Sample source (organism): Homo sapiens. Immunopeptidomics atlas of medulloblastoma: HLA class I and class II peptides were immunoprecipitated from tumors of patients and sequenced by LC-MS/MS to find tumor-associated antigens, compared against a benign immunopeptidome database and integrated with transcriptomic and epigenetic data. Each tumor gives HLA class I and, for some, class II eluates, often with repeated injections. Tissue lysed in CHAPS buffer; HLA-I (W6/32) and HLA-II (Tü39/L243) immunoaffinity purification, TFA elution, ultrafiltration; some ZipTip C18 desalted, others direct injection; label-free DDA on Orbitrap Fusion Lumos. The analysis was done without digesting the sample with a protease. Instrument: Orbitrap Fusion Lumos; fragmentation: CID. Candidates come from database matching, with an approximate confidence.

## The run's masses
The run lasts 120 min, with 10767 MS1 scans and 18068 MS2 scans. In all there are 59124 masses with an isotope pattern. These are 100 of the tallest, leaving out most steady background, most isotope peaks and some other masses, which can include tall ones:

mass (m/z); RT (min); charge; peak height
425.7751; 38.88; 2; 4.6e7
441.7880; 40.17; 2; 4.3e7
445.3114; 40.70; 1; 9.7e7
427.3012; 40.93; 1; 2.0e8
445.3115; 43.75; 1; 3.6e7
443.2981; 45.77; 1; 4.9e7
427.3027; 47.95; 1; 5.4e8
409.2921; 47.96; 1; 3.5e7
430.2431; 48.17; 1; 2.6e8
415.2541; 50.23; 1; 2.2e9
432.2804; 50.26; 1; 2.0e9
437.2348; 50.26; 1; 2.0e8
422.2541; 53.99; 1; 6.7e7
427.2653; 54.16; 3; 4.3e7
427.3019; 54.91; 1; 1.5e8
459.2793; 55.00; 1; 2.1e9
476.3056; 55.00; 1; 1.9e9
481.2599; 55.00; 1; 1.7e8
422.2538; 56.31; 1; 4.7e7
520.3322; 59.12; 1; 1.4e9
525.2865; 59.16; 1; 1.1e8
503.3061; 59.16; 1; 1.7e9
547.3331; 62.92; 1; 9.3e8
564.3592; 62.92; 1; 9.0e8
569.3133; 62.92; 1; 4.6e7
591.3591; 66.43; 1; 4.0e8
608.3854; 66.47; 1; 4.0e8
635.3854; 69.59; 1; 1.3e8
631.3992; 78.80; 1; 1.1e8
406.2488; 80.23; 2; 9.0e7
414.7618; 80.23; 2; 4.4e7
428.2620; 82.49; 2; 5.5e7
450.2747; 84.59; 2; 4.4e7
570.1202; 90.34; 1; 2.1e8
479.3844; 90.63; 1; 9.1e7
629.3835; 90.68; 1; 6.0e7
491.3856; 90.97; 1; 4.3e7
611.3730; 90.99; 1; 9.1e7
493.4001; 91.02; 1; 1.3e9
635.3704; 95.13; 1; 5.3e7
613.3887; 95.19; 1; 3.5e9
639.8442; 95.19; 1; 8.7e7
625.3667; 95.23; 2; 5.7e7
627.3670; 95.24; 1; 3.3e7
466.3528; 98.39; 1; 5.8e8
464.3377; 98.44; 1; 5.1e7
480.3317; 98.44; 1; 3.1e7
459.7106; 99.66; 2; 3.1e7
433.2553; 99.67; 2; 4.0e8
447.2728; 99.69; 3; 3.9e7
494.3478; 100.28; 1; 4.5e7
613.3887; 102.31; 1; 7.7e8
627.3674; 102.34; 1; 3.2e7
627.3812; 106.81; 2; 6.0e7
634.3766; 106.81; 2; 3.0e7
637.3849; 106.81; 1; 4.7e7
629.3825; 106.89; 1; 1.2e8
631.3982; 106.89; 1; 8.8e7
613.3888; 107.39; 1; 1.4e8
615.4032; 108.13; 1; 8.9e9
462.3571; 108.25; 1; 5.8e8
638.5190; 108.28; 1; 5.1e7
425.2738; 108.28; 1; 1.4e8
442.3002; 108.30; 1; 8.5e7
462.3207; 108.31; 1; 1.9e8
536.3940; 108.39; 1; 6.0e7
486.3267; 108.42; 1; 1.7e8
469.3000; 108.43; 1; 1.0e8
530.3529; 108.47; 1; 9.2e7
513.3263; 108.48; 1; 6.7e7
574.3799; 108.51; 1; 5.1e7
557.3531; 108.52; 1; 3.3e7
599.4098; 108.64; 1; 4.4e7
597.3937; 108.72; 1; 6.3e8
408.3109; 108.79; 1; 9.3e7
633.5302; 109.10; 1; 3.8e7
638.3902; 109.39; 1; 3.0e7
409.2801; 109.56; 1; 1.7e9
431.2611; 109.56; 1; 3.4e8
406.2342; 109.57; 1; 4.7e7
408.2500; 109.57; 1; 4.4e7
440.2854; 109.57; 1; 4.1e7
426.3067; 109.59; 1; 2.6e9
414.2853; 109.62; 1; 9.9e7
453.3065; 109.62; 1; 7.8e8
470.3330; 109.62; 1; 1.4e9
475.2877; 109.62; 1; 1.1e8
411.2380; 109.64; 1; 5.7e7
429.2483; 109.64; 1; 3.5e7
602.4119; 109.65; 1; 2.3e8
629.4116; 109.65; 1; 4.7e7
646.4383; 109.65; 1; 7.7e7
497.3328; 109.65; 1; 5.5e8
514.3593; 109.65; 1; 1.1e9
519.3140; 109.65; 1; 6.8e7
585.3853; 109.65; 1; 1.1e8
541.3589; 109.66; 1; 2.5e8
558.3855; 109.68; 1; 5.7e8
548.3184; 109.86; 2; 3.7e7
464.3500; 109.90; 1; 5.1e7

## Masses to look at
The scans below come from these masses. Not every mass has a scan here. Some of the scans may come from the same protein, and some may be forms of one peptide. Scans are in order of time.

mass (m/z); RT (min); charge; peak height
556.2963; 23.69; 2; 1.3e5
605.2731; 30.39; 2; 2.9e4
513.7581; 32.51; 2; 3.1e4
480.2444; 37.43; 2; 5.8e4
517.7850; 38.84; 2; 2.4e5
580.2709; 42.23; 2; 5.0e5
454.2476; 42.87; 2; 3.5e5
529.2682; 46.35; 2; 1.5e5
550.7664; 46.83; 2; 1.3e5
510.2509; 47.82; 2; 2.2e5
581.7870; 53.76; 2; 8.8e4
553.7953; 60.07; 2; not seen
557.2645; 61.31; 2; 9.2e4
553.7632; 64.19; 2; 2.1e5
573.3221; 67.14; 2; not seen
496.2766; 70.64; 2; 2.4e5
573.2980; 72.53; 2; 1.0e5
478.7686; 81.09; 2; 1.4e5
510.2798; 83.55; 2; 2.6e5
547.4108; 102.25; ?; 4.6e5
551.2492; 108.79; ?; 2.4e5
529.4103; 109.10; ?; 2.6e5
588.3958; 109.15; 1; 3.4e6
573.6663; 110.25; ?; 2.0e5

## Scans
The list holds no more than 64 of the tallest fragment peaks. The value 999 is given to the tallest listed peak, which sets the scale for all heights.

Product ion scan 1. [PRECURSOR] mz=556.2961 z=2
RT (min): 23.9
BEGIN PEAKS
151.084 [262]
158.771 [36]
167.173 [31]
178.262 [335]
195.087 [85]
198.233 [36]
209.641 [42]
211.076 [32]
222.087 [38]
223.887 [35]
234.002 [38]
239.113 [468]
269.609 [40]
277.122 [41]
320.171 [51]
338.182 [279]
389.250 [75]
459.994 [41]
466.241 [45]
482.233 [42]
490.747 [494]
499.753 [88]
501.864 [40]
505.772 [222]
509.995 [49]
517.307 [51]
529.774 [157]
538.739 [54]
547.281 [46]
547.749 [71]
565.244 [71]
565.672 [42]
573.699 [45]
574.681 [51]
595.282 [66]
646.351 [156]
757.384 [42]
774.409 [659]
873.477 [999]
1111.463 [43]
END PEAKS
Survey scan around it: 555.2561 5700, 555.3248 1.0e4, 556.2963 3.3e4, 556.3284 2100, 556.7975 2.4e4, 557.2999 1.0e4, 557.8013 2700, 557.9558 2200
Candidates, best first:
1. THVQEQTRI (high, 99%)
Protein: Integrin alpha-IIb (ITGA2B, P08514)
Fragment ions: y3 (389.250); y4 (517.307); y5 (646.351); y6 (774.409); y7 (873.477); y8++ (505.772); b2 (239.113); b3 (338.182); b4 (466.241); b5 (595.282); b8++ (490.747); y6-NH3 (757.384); b3-H2O (320.171); b8-NH3++ (482.233)

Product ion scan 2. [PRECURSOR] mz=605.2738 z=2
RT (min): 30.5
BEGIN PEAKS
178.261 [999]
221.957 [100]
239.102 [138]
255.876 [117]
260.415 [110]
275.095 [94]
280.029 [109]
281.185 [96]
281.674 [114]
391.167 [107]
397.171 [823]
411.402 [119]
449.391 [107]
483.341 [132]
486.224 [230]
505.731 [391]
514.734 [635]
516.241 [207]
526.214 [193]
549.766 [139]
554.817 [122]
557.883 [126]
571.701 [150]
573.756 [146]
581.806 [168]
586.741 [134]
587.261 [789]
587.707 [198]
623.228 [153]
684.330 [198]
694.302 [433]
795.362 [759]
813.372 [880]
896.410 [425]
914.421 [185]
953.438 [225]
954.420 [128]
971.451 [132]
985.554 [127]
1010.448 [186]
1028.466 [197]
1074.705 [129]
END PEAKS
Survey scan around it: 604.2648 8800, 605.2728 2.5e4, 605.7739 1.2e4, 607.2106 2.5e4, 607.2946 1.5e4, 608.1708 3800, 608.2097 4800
Candidates, best first:
1. ETREPAETGGY (high, 99%)
Protein: Zinc finger protein 428 (ZNF428, Q96B54)
Fragment ions: y2 (239.102); y4 (397.171); y5 (526.214); y7 (694.302); b4 (516.241); b6 (684.330); b7 (813.372); b8 (914.421); b9++ (486.224); b10 (1028.466); b10++ (514.734); b7-H2O (795.362); b8-H2O (896.410); b9-H2O (953.438); b9-NH3 (954.420); b10-H2O (1010.448); b10-H2O++ (505.731)

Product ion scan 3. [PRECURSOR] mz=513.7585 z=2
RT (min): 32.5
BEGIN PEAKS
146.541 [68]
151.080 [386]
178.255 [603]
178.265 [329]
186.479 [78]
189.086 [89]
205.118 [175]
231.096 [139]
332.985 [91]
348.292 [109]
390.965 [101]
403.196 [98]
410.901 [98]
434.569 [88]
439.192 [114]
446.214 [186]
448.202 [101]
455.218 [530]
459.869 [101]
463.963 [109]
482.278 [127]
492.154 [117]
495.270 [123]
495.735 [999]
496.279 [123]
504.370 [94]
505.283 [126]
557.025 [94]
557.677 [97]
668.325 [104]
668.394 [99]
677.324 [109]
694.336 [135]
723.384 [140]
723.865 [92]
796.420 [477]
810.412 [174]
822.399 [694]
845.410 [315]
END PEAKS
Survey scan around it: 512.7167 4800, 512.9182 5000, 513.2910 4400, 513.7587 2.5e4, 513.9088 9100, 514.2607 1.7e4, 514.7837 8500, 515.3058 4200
Candidates, best first:
1. TEKSTFQSV (high, 99%)
Protein: Synemin (SYNM, O15061)
Fragment ions: y2 (205.118); y6 (668.325); y7 (796.420); b2 (231.096); b6 (694.336); b7 (822.399); b8++ (455.218); b6-NH3 (677.324); b7-NH3++ (403.196); b8-H2O++ (446.214)

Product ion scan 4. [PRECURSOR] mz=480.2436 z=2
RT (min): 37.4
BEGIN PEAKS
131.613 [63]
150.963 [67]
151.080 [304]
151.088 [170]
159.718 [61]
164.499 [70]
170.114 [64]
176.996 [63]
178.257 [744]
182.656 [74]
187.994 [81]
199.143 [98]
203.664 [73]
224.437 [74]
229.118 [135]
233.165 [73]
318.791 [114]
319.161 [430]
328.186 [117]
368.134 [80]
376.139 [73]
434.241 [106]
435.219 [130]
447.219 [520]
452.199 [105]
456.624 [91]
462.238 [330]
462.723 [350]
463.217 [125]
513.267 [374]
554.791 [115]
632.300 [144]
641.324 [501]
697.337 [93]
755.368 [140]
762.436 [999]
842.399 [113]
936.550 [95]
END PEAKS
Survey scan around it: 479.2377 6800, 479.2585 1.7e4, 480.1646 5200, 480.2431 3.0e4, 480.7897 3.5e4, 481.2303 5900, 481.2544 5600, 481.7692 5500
Candidates, best first:
1. VEVNAQNSV (high, 99%)
Protein: Caldesmon (CALD1, Q05682)
Fragment ions: y3 (319.161); y4 (447.219); y6 (632.300); b2 (229.118); b3 (328.186); b5 (513.267); b6 (641.324); b7 (755.368); b8 (842.399)

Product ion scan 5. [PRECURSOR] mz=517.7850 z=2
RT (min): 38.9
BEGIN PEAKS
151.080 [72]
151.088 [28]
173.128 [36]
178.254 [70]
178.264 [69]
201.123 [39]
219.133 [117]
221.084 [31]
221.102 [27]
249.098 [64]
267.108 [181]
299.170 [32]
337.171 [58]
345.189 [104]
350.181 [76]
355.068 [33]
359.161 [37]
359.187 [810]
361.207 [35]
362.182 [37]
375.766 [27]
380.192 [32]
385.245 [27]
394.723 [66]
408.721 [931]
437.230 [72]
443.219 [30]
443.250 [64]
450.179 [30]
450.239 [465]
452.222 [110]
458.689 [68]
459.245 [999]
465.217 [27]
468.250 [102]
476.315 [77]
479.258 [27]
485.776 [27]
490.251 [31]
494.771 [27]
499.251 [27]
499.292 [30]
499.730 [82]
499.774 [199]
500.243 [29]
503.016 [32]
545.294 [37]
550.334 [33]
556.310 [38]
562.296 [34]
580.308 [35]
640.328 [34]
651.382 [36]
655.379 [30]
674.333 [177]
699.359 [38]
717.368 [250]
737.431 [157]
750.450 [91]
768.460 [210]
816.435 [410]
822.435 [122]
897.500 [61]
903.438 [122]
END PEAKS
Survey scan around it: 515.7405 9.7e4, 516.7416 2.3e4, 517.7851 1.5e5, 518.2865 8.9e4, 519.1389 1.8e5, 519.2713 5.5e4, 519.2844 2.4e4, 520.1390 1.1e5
Candidates, best first:
1. HELVTHVTV (high, 99%)
Protein: Zinc finger protein ZIC 1 (ZIC1, Q15915) (or a close relative)
Fragment ions: y2 (219.133); y5 (556.310); y6 (655.379); y7 (768.460); y8 (897.500); b2 (267.108); b3 (380.192); b4 (479.258); b5 (580.308); b6 (717.368); b6++ (359.187); b7 (816.435); b7++ (408.721); b8++ (459.245); y2-H2O (201.123); y7-H2O (750.450); b2-H2O (249.098); b3-H2O (362.182); b5-H2O (562.296); b6-H2O (699.359); b6-H2O++ (350.181); b8-H2O++ (450.239); int ELVT (443.250)

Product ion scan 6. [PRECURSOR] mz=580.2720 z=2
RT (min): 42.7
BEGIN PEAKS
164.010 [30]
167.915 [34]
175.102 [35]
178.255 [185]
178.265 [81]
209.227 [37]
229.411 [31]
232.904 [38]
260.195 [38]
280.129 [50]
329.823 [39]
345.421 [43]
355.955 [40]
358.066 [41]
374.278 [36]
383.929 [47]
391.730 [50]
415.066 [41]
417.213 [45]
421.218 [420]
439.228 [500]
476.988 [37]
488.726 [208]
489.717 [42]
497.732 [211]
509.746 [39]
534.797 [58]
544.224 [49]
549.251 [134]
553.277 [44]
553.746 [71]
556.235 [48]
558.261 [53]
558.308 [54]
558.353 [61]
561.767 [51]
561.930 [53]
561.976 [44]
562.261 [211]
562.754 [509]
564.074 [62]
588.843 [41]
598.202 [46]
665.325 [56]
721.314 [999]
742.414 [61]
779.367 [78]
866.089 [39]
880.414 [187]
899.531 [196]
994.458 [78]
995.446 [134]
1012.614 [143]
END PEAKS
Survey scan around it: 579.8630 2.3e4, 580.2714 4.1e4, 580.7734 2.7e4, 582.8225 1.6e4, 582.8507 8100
Candidates, best first:
1. THSIPENTNF (high, 99%)
Protein: Mothers against decapentaplegic homolog 2 (SMAD2, Q15796)
Fragment ions: y2 (280.129); y6 (721.314); b4 (439.228); b6 (665.325); b7 (779.367); b8 (880.414); b9 (994.458); b9++ (497.732); b4-H2O (421.218); b9-H2O++ (488.726); int PENTN (556.235)

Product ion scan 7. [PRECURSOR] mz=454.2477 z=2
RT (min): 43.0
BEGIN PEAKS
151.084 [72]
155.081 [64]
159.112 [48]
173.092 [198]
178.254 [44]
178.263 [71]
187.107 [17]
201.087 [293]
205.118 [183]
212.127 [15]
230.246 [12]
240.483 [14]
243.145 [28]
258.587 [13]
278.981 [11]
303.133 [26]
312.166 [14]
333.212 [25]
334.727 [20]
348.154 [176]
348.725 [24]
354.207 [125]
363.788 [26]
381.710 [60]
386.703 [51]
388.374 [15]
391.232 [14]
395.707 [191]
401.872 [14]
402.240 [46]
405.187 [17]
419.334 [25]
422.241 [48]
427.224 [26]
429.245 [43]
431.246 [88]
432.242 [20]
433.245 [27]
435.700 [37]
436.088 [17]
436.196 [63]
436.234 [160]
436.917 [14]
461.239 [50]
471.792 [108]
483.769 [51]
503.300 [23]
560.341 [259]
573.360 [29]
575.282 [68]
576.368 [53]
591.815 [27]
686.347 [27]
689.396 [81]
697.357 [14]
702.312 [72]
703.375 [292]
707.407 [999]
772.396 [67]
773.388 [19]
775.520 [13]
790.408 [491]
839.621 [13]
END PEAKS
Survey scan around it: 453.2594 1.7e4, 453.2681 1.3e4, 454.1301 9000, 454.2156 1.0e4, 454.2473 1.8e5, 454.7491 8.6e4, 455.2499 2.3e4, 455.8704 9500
Candidates, best first:
1. AEFLNKSV (high, 99%)
Protein: Caldesmon (CALD1, Q05682)
Fragment ions: y2 (205.118); y3 (333.212); y5 (560.341); y6 (707.407); y6++ (354.207); b2 (201.087); b3 (348.154); b4 (461.239); b5 (575.282); b6 (703.375); b7 (790.408); b7++ (395.707); y2-H2O (187.107); y4-H2O (429.245); y6-H2O (689.396); b6-NH3 (686.347); b7-H2O (772.396); b7-NH3 (773.388); b7-H2O++ (386.703); a2 (173.092); a4 (433.245); int NK (243.145); int FLNK (503.300)

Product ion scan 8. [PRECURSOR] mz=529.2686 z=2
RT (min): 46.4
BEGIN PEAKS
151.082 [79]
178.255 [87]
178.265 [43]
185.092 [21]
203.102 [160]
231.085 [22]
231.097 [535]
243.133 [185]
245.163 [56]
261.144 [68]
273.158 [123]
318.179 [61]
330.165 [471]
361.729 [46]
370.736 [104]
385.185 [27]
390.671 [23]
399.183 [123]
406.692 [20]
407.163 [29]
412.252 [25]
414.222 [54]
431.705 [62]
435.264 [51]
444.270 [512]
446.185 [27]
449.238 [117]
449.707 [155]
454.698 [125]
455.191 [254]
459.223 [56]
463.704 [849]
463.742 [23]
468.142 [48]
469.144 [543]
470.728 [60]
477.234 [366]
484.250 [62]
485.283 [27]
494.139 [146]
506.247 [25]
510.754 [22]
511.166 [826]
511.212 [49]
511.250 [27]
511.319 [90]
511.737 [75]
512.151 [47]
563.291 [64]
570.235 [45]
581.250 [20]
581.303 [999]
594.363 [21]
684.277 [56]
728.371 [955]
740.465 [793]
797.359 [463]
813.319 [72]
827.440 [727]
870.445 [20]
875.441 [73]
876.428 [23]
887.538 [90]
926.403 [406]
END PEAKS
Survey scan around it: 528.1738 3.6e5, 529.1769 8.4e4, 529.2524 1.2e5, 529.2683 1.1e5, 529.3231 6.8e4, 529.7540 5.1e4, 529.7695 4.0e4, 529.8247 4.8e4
Candidates, best first:
1. TEVFPTQHV (high, 99%)
Protein: Non-lysosomal glucosylceramidase (GBA2, Q9HCG7)
Fragment ions: y4 (484.250); y5 (581.303); y6 (728.371); y7 (827.440); y7++ (414.222); b2 (231.097); b3 (330.165); b4 (477.234); b8++ (470.728); y5-H2O (563.291); b4-H2O (459.223); a2 (203.102); a4 (449.238)

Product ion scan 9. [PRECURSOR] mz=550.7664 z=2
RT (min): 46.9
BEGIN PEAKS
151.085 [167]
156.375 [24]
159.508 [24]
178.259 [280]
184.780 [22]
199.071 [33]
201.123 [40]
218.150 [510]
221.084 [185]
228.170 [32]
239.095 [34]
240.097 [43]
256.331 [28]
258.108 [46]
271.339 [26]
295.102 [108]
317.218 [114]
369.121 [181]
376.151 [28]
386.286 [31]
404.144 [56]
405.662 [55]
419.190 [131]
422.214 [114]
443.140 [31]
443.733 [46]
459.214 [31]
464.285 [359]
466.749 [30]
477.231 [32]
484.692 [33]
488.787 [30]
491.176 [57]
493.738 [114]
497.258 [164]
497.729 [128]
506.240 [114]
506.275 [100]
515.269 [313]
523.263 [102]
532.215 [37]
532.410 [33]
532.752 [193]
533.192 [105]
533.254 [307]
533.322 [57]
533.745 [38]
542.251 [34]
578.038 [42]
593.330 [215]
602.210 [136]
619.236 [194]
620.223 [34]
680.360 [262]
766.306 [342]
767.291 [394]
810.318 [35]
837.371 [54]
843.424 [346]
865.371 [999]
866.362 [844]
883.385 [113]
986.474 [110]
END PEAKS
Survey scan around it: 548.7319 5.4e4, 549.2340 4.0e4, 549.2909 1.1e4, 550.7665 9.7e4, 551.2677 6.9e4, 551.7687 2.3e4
Candidates, best first:
1. QEYSEFVKA (high, 99%)
Protein: Rho GTPase-activating protein 29 (ARHGAP29, Q52LW3)
Fragment ions: y2 (218.150); y3 (317.218); y4 (464.285); y5 (593.330); y6 (680.360); y7 (843.424); y7++ (422.214); b2 (258.108); b7 (883.385); b8++ (506.240); y2-NH3 (201.123); b2-H2O (240.097); b3-NH3 (404.144); b4-NH3 (491.176); b5-H2O (619.236); b5-NH3 (620.223); b6-H2O (766.306); b6-NH3 (767.291); b7-H2O (865.371); b7-NH3 (866.362); b8-NH3++ (497.729); p-NH3++ (542.251); int VK (228.170)

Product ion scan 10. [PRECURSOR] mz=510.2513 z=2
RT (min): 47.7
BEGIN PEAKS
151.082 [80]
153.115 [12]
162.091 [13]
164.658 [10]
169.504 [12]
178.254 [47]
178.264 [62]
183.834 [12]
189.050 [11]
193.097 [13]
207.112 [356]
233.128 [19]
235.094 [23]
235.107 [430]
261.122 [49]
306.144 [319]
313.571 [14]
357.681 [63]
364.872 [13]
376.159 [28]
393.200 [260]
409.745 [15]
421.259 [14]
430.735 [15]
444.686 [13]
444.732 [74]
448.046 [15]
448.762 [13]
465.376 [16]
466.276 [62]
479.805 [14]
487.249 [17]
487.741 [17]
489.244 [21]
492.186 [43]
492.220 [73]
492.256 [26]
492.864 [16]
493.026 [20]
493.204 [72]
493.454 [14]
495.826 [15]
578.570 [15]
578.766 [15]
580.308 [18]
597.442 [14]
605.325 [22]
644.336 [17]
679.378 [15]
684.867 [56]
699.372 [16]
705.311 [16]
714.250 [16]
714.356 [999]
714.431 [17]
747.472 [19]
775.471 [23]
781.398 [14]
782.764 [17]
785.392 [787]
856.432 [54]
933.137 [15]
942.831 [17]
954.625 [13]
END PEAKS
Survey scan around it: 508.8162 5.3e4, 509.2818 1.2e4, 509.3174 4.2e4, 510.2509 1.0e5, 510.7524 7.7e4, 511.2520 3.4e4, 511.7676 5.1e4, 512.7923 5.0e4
Candidates, best first:
1. YAAPQLHGY (high, 99%)
Protein: Zinc finger protein ZIC 1 (ZIC1, Q15915)
Fragment ions: y3 (376.159); y4 (489.244); y6 (714.356); y6++ (357.681); y7 (785.392); y7++ (393.200); y8 (856.432); b2 (235.107); b3 (306.144); b6 (644.336); b7 (781.398); a2 (207.112)

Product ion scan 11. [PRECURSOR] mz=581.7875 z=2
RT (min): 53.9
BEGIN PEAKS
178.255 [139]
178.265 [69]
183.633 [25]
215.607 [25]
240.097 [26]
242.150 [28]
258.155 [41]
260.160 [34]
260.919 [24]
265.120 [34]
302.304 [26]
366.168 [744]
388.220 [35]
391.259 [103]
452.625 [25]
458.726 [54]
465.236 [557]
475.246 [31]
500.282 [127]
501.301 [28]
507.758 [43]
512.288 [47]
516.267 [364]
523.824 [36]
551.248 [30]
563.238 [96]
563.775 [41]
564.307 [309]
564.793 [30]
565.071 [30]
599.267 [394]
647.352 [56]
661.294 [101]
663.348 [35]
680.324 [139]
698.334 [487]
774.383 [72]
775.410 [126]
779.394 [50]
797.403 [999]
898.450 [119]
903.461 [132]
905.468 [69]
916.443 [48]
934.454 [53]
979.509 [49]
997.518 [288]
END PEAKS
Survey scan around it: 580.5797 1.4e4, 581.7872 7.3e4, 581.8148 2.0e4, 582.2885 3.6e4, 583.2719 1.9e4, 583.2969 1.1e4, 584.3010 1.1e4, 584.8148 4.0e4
Candidates, best first:
1. EVPDGTVVTVM[Oxidation] (high, 99%)
Protein: Runt-related transcription factor 2 (RUNX2, Q13950)
Fragment ions: y2 (265.120); y3 (366.168); y4 (465.236); y5 (564.307); y9 (934.454); b6 (599.267); b7 (698.334); b8 (797.403); b9 (898.450); b10 (997.518); y9-H2O (916.443); b7-H2O (680.324); b8-H2O (779.394); b10-H2O (979.509)
Probable co-eluting peptide: TRLEFQQQL (2+, m/z 581.81): b2 (258.155); y2 (260.160); y3 (388.220); b4 (500.282); b5 (647.352); y5 (663.348); b6 (775.410); b7 (903.461); y7 (905.468)

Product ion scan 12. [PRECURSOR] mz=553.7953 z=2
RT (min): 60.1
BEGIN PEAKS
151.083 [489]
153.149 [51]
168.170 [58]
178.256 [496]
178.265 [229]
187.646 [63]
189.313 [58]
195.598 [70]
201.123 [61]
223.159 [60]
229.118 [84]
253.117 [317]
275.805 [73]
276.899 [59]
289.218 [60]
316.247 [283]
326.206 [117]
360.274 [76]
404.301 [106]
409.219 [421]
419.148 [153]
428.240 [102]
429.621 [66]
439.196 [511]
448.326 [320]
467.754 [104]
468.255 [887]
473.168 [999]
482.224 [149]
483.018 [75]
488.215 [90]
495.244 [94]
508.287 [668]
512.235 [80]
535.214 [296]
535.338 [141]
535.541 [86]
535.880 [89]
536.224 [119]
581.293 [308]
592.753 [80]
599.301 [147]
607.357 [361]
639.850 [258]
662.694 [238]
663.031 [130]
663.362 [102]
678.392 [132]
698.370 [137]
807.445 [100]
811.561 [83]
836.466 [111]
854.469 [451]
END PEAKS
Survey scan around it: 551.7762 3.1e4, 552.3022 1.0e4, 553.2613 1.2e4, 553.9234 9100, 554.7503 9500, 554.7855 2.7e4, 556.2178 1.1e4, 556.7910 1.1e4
Candidates, best first:
1. EAVEAVVRSF (high, 99%)
Protein: LIX1-like protein (LIX1L, Q8IVB5)
Fragment ions: y2 (253.117); y3 (409.219); y4 (508.287); y5 (607.357); y6 (678.392); y7 (807.445); b6 (599.301); b7 (698.370); b8 (854.469); b5-H2O (482.224); b6-H2O (581.293); b8-H2O (836.466)

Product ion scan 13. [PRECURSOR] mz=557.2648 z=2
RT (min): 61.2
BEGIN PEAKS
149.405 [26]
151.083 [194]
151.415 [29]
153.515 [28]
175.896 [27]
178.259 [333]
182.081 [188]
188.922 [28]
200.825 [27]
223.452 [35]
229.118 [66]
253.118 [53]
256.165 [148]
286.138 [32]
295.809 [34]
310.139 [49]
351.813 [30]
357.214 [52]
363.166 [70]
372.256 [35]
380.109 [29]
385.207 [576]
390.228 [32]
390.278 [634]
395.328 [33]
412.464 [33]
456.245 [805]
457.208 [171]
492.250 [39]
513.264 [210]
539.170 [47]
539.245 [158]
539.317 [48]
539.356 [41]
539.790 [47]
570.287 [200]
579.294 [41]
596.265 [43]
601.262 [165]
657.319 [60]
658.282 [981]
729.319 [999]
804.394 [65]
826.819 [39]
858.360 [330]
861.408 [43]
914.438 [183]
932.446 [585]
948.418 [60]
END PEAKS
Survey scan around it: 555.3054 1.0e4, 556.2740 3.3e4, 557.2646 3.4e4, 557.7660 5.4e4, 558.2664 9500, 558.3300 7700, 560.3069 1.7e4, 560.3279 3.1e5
Candidates, best first:
1. GVVEAGGSFGAY (high, 99%)
Protein: Major centromere autoantigen B (CENPB, P07199)
Fragment ions: y1 (182.081); y2 (253.118); y3 (310.139); y4 (457.208); y6 (601.262); y7 (658.282); y8 (729.319); y9 (858.360); b3 (256.165); b4 (385.207); b5 (456.245); b6 (513.264); b7 (570.287); b8 (657.319); b9 (804.394); b10 (861.408); b11 (932.446); b11-H2O (914.438); a4 (357.214); int VE (229.118); int SFGA (363.166)

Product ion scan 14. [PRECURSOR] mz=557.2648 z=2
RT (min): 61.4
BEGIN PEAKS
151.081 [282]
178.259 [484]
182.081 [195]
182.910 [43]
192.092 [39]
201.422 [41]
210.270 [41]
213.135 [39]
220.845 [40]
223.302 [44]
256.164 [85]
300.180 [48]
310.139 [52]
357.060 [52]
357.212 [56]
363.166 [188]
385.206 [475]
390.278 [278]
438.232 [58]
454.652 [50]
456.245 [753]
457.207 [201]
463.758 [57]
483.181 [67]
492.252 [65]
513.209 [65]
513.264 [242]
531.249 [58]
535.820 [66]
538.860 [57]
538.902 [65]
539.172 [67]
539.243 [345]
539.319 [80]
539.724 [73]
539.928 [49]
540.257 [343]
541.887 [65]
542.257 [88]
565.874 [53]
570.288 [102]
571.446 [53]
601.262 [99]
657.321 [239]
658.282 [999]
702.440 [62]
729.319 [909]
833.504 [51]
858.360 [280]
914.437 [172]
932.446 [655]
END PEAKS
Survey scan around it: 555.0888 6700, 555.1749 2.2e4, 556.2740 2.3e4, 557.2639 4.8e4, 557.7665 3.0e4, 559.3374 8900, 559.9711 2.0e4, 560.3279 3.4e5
Same precursor as scan 13 and at about the same time. Shared peaks include that scan's b11, y1, y3, y4, y6, y7, y8 and y9.
Candidates, best first:
1. GVVEAGGSFGAY (high, 99%)
Protein: Major centromere autoantigen B (CENPB, P07199)
Fragment ions: y1 (182.081); y3 (310.139); y4 (457.207); y6 (601.262); y7 (658.282); y8 (729.319); y9 (858.360); b3 (256.164); b4 (385.206); b5 (456.245); b6 (513.264); b7 (570.288); b8 (657.321); b11 (932.446); b5-H2O (438.232); b11-H2O (914.437); a4 (357.212); int SFGA (363.166)

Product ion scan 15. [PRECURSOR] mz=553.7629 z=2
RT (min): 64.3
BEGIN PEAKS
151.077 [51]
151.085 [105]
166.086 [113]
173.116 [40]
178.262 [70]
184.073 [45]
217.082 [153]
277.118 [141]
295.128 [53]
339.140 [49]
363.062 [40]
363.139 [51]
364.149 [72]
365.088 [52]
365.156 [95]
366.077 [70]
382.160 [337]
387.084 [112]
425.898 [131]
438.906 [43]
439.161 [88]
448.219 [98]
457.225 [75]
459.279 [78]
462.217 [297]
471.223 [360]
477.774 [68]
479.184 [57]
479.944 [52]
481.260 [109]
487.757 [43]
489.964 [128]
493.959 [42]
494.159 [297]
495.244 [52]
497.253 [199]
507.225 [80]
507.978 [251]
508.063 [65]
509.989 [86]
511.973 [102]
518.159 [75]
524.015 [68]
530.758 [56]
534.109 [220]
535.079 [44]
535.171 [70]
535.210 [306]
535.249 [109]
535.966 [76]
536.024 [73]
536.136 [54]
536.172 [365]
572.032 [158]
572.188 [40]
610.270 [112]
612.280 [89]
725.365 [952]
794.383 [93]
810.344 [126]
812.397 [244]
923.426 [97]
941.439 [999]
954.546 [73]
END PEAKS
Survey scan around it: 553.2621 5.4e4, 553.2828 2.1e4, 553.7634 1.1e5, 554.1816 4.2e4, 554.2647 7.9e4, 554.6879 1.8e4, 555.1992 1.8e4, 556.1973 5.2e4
Candidates, best first:
1. M[Oxidation]HLVDISEF (high, 98%)
Protein: Rho GTPase-activating protein 29 (ARHGAP29, Q52LW3)
Fragment ions: y1 (166.086); y2 (295.128); y3 (382.160); y4 (495.244); y5 (610.270); b4 (497.253); b5 (612.280); b6 (725.365); b7 (812.397); b8 (941.439); b8++ (471.223); y2-H2O (277.118); y3-H2O (364.149); b7-H2O (794.383); b8-H2O (923.426); b8-H2O++ (462.217); int SE (217.082)

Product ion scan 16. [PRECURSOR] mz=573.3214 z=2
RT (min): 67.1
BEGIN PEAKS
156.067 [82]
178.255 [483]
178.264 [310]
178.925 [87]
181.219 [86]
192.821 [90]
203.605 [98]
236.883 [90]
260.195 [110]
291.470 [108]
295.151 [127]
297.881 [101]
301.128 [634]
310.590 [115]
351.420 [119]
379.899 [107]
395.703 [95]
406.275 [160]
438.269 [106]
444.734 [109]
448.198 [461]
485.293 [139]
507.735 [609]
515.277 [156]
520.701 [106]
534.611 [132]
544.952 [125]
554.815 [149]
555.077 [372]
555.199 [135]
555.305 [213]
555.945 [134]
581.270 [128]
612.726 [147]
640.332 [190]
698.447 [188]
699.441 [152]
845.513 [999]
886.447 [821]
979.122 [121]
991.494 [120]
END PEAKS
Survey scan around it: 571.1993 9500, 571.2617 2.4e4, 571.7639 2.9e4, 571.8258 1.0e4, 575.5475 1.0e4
Candidates, best first:
1. YHFPELVKI (fairly high, 90%)
Protein: Nucleolar protein 56 (NOP56, O00567)
Fragment ions: y2 (260.195); y6 (698.447); y7 (845.513); b2 (301.128); b3 (448.198); b7 (886.447)

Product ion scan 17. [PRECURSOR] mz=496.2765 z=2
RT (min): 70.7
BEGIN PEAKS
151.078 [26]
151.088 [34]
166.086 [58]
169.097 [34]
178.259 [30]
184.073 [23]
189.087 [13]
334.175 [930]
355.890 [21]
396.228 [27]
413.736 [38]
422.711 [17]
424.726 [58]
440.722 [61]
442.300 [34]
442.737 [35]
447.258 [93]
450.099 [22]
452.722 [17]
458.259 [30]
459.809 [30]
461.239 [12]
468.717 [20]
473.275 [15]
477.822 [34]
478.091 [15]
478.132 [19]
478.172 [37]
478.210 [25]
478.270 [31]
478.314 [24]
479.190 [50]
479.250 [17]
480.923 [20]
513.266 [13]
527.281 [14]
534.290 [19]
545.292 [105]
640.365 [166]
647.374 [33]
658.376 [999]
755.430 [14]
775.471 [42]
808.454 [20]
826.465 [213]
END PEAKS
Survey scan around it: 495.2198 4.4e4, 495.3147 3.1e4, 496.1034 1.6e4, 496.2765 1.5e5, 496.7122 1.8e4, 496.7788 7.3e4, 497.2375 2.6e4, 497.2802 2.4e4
Candidates, best first:
1. DTKISIPAF (high, 99%)
Protein: GRAM domain-containing protein 2B (GRAMD2B, Q96HH9)
Fragment ions: y1 (166.086); y3 (334.175); y4 (447.258); y5 (534.290); y6 (647.374); y7 (775.471); b4 (458.259); b5 (545.292); b6 (658.376); b7 (755.430); b8 (826.465); b8++ (413.736); b5-H2O (527.281); b6-H2O (640.365); b8-H2O (808.454); a2 (189.087); int PA (169.097); int KISI (442.300)

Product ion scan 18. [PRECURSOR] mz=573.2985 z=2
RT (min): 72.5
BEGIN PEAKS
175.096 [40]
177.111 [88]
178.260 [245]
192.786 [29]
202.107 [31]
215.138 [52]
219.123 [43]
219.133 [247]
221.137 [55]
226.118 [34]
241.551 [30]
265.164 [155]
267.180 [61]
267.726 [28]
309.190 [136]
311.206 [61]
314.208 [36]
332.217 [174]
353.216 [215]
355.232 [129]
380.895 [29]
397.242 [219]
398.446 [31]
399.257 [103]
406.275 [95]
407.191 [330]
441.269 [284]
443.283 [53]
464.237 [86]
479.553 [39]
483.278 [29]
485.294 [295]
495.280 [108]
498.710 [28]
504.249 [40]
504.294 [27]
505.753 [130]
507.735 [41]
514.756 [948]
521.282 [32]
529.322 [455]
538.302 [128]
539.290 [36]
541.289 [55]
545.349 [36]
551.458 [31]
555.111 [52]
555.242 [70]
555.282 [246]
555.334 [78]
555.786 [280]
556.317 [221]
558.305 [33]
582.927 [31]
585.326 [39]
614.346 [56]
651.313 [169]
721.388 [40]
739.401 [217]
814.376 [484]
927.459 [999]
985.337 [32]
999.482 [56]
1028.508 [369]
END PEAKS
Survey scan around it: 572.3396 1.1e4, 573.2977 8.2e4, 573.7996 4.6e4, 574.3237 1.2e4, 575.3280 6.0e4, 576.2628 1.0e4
Candidates, best first:
1. KDYPFYLTV (high, 99%)
Protein: Rho guanine nucleotide exchange factor 3 (ARHGEF3, Q9NR81)
Fragment ions: y2 (219.133); y3 (332.217); y4 (495.280); y6 (739.401); b3 (407.191); b4 (504.249); b5 (651.313); b6 (814.376); b7 (927.459); b7++ (464.237); b8 (1028.508); b8++ (514.756); y3-H2O (314.208); y6-H2O (721.388); y8-H2O (999.482); b2-H2O (226.118); b8-H2O++ (505.753); int LT (215.138)

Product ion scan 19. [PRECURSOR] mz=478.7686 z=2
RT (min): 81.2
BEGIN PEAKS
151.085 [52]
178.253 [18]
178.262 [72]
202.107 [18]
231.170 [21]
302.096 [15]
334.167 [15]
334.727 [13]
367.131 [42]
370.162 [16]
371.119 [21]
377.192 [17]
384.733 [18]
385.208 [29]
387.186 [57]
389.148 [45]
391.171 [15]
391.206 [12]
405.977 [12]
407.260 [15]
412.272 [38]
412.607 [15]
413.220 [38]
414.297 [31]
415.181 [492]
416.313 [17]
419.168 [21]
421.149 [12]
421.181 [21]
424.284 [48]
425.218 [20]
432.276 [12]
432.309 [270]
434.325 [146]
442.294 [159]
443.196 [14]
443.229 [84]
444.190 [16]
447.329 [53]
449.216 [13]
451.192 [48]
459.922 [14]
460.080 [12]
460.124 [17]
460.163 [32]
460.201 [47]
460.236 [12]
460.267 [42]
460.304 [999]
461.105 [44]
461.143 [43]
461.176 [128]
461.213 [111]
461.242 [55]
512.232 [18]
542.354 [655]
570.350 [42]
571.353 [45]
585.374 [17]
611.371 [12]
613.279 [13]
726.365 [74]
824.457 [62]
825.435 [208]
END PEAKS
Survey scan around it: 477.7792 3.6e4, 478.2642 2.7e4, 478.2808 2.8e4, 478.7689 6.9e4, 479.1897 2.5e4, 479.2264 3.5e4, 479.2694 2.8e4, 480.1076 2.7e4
Candidates, best first:
1. GEDLPTIVI (high, 99%)
Protein: BOS complex subunit NCLN (NCLN, Q969V3)
Fragment ions: y2 (231.170); y5 (542.354); b3 (302.096); b4 (415.181); b5 (512.232); b6 (613.279); b7 (726.365); b8 (825.435); a4 (387.186)

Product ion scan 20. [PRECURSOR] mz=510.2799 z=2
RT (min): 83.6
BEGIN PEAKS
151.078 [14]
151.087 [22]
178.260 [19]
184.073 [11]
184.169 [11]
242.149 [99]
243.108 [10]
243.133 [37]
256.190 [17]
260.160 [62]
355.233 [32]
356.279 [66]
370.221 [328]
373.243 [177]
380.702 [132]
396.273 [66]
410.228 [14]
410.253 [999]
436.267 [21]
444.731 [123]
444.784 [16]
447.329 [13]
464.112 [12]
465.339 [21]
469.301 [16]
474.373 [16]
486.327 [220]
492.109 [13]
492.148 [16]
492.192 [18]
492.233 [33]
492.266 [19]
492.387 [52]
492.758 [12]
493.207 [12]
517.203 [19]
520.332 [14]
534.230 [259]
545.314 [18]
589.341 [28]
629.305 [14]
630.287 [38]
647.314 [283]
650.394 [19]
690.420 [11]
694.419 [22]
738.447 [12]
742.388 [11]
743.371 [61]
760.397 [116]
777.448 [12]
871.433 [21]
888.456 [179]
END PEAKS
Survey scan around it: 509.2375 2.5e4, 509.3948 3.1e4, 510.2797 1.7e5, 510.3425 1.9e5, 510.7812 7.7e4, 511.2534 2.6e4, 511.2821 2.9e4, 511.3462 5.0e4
Candidates, best first:
1. NQSGFILQL (high, 99%)
Protein: Microtubule-associated tumor suppressor 1 (MTUS1, Q9ULD2)
Fragment ions: y2 (260.160); y3 (373.243); y4 (486.327); y6 (690.420); y7 (777.448); b2 (243.108); b5 (534.230); b6 (647.314); b7 (760.397); b8 (888.456); y2-H2O (242.149); y2-NH3 (243.133); y3-H2O (355.233); y4-NH3 (469.301); b5-NH3 (517.203); b6-H2O (629.305); b6-NH3 (630.287); b7-H2O (742.388); b7-NH3 (743.371); b8-NH3 (871.433)

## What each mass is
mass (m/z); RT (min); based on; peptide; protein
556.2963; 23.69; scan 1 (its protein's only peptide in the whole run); THVQEQTRI; ITGA2B (rests on one peptide)
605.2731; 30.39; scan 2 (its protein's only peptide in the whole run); ETREPAETGGY; ZNF428 (rests on one peptide)
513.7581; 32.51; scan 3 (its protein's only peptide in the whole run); TEKSTFQSV; SYNM (rests on one peptide)
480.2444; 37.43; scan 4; VEVNAQNSV; CALD1
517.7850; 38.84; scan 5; HELVTHVTV; ZIC1 (or a close relative)
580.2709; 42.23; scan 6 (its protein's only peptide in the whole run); THSIPENTNF; SMAD2 (rests on one peptide)
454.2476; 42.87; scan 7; AEFLNKSV; CALD1
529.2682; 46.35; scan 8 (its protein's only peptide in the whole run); TEVFPTQHV; GBA2 (rests on one peptide)
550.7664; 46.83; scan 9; QEYSEFVKA; ARHGAP29
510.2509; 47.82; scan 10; YAAPQLHGY; ZIC1
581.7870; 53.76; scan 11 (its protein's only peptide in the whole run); EVPDGTVVTVM[Oxidation]; RUNX2 (rests on one peptide)
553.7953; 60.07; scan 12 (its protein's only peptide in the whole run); EAVEAVVRSF; LIX1L (rests on one peptide)
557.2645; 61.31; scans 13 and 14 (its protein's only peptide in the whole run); GVVEAGGSFGAY; CENPB (rests on one peptide)
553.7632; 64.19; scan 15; M[Oxidation]HLVDISEF; ARHGAP29
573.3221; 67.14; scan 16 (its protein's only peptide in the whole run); YHFPELVKI; NOP56 (rests on one peptide)
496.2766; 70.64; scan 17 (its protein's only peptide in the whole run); DTKISIPAF; GRAMD2B (rests on one peptide)
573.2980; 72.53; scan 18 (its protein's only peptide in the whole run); KDYPFYLTV; ARHGEF3 (rests on one peptide)
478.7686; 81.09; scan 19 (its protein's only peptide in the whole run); GEDLPTIVI; NCLN (rests on one peptide)
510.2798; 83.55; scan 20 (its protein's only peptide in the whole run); NQSGFILQL; MTUS1 (rests on one peptide)
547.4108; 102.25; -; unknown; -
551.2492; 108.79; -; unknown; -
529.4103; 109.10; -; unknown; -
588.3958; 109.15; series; likely a PEG-type polymer or detergent, one of a series with steps of C2H4O; -
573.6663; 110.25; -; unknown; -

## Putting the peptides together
- Scans 4 and 7: 2 peptides of Caldesmon (CALD1, Q05682). These scans cover residues 66-74 and 650-657 of its 793 residues.
- Scans 5 and 10: 2 peptides of Zinc finger protein ZIC 1 (ZIC1, Q15915). These scans cover residues 189-197 and 250-258 of its 447 residues. 1 of the peptides could also come from a close relative.
- Scans 9 and 15: 2 peptides of Rho GTPase-activating protein 29 (ARHGAP29, Q52LW3). These scans cover residues 461-469 and 726-734 of its 1261 residues.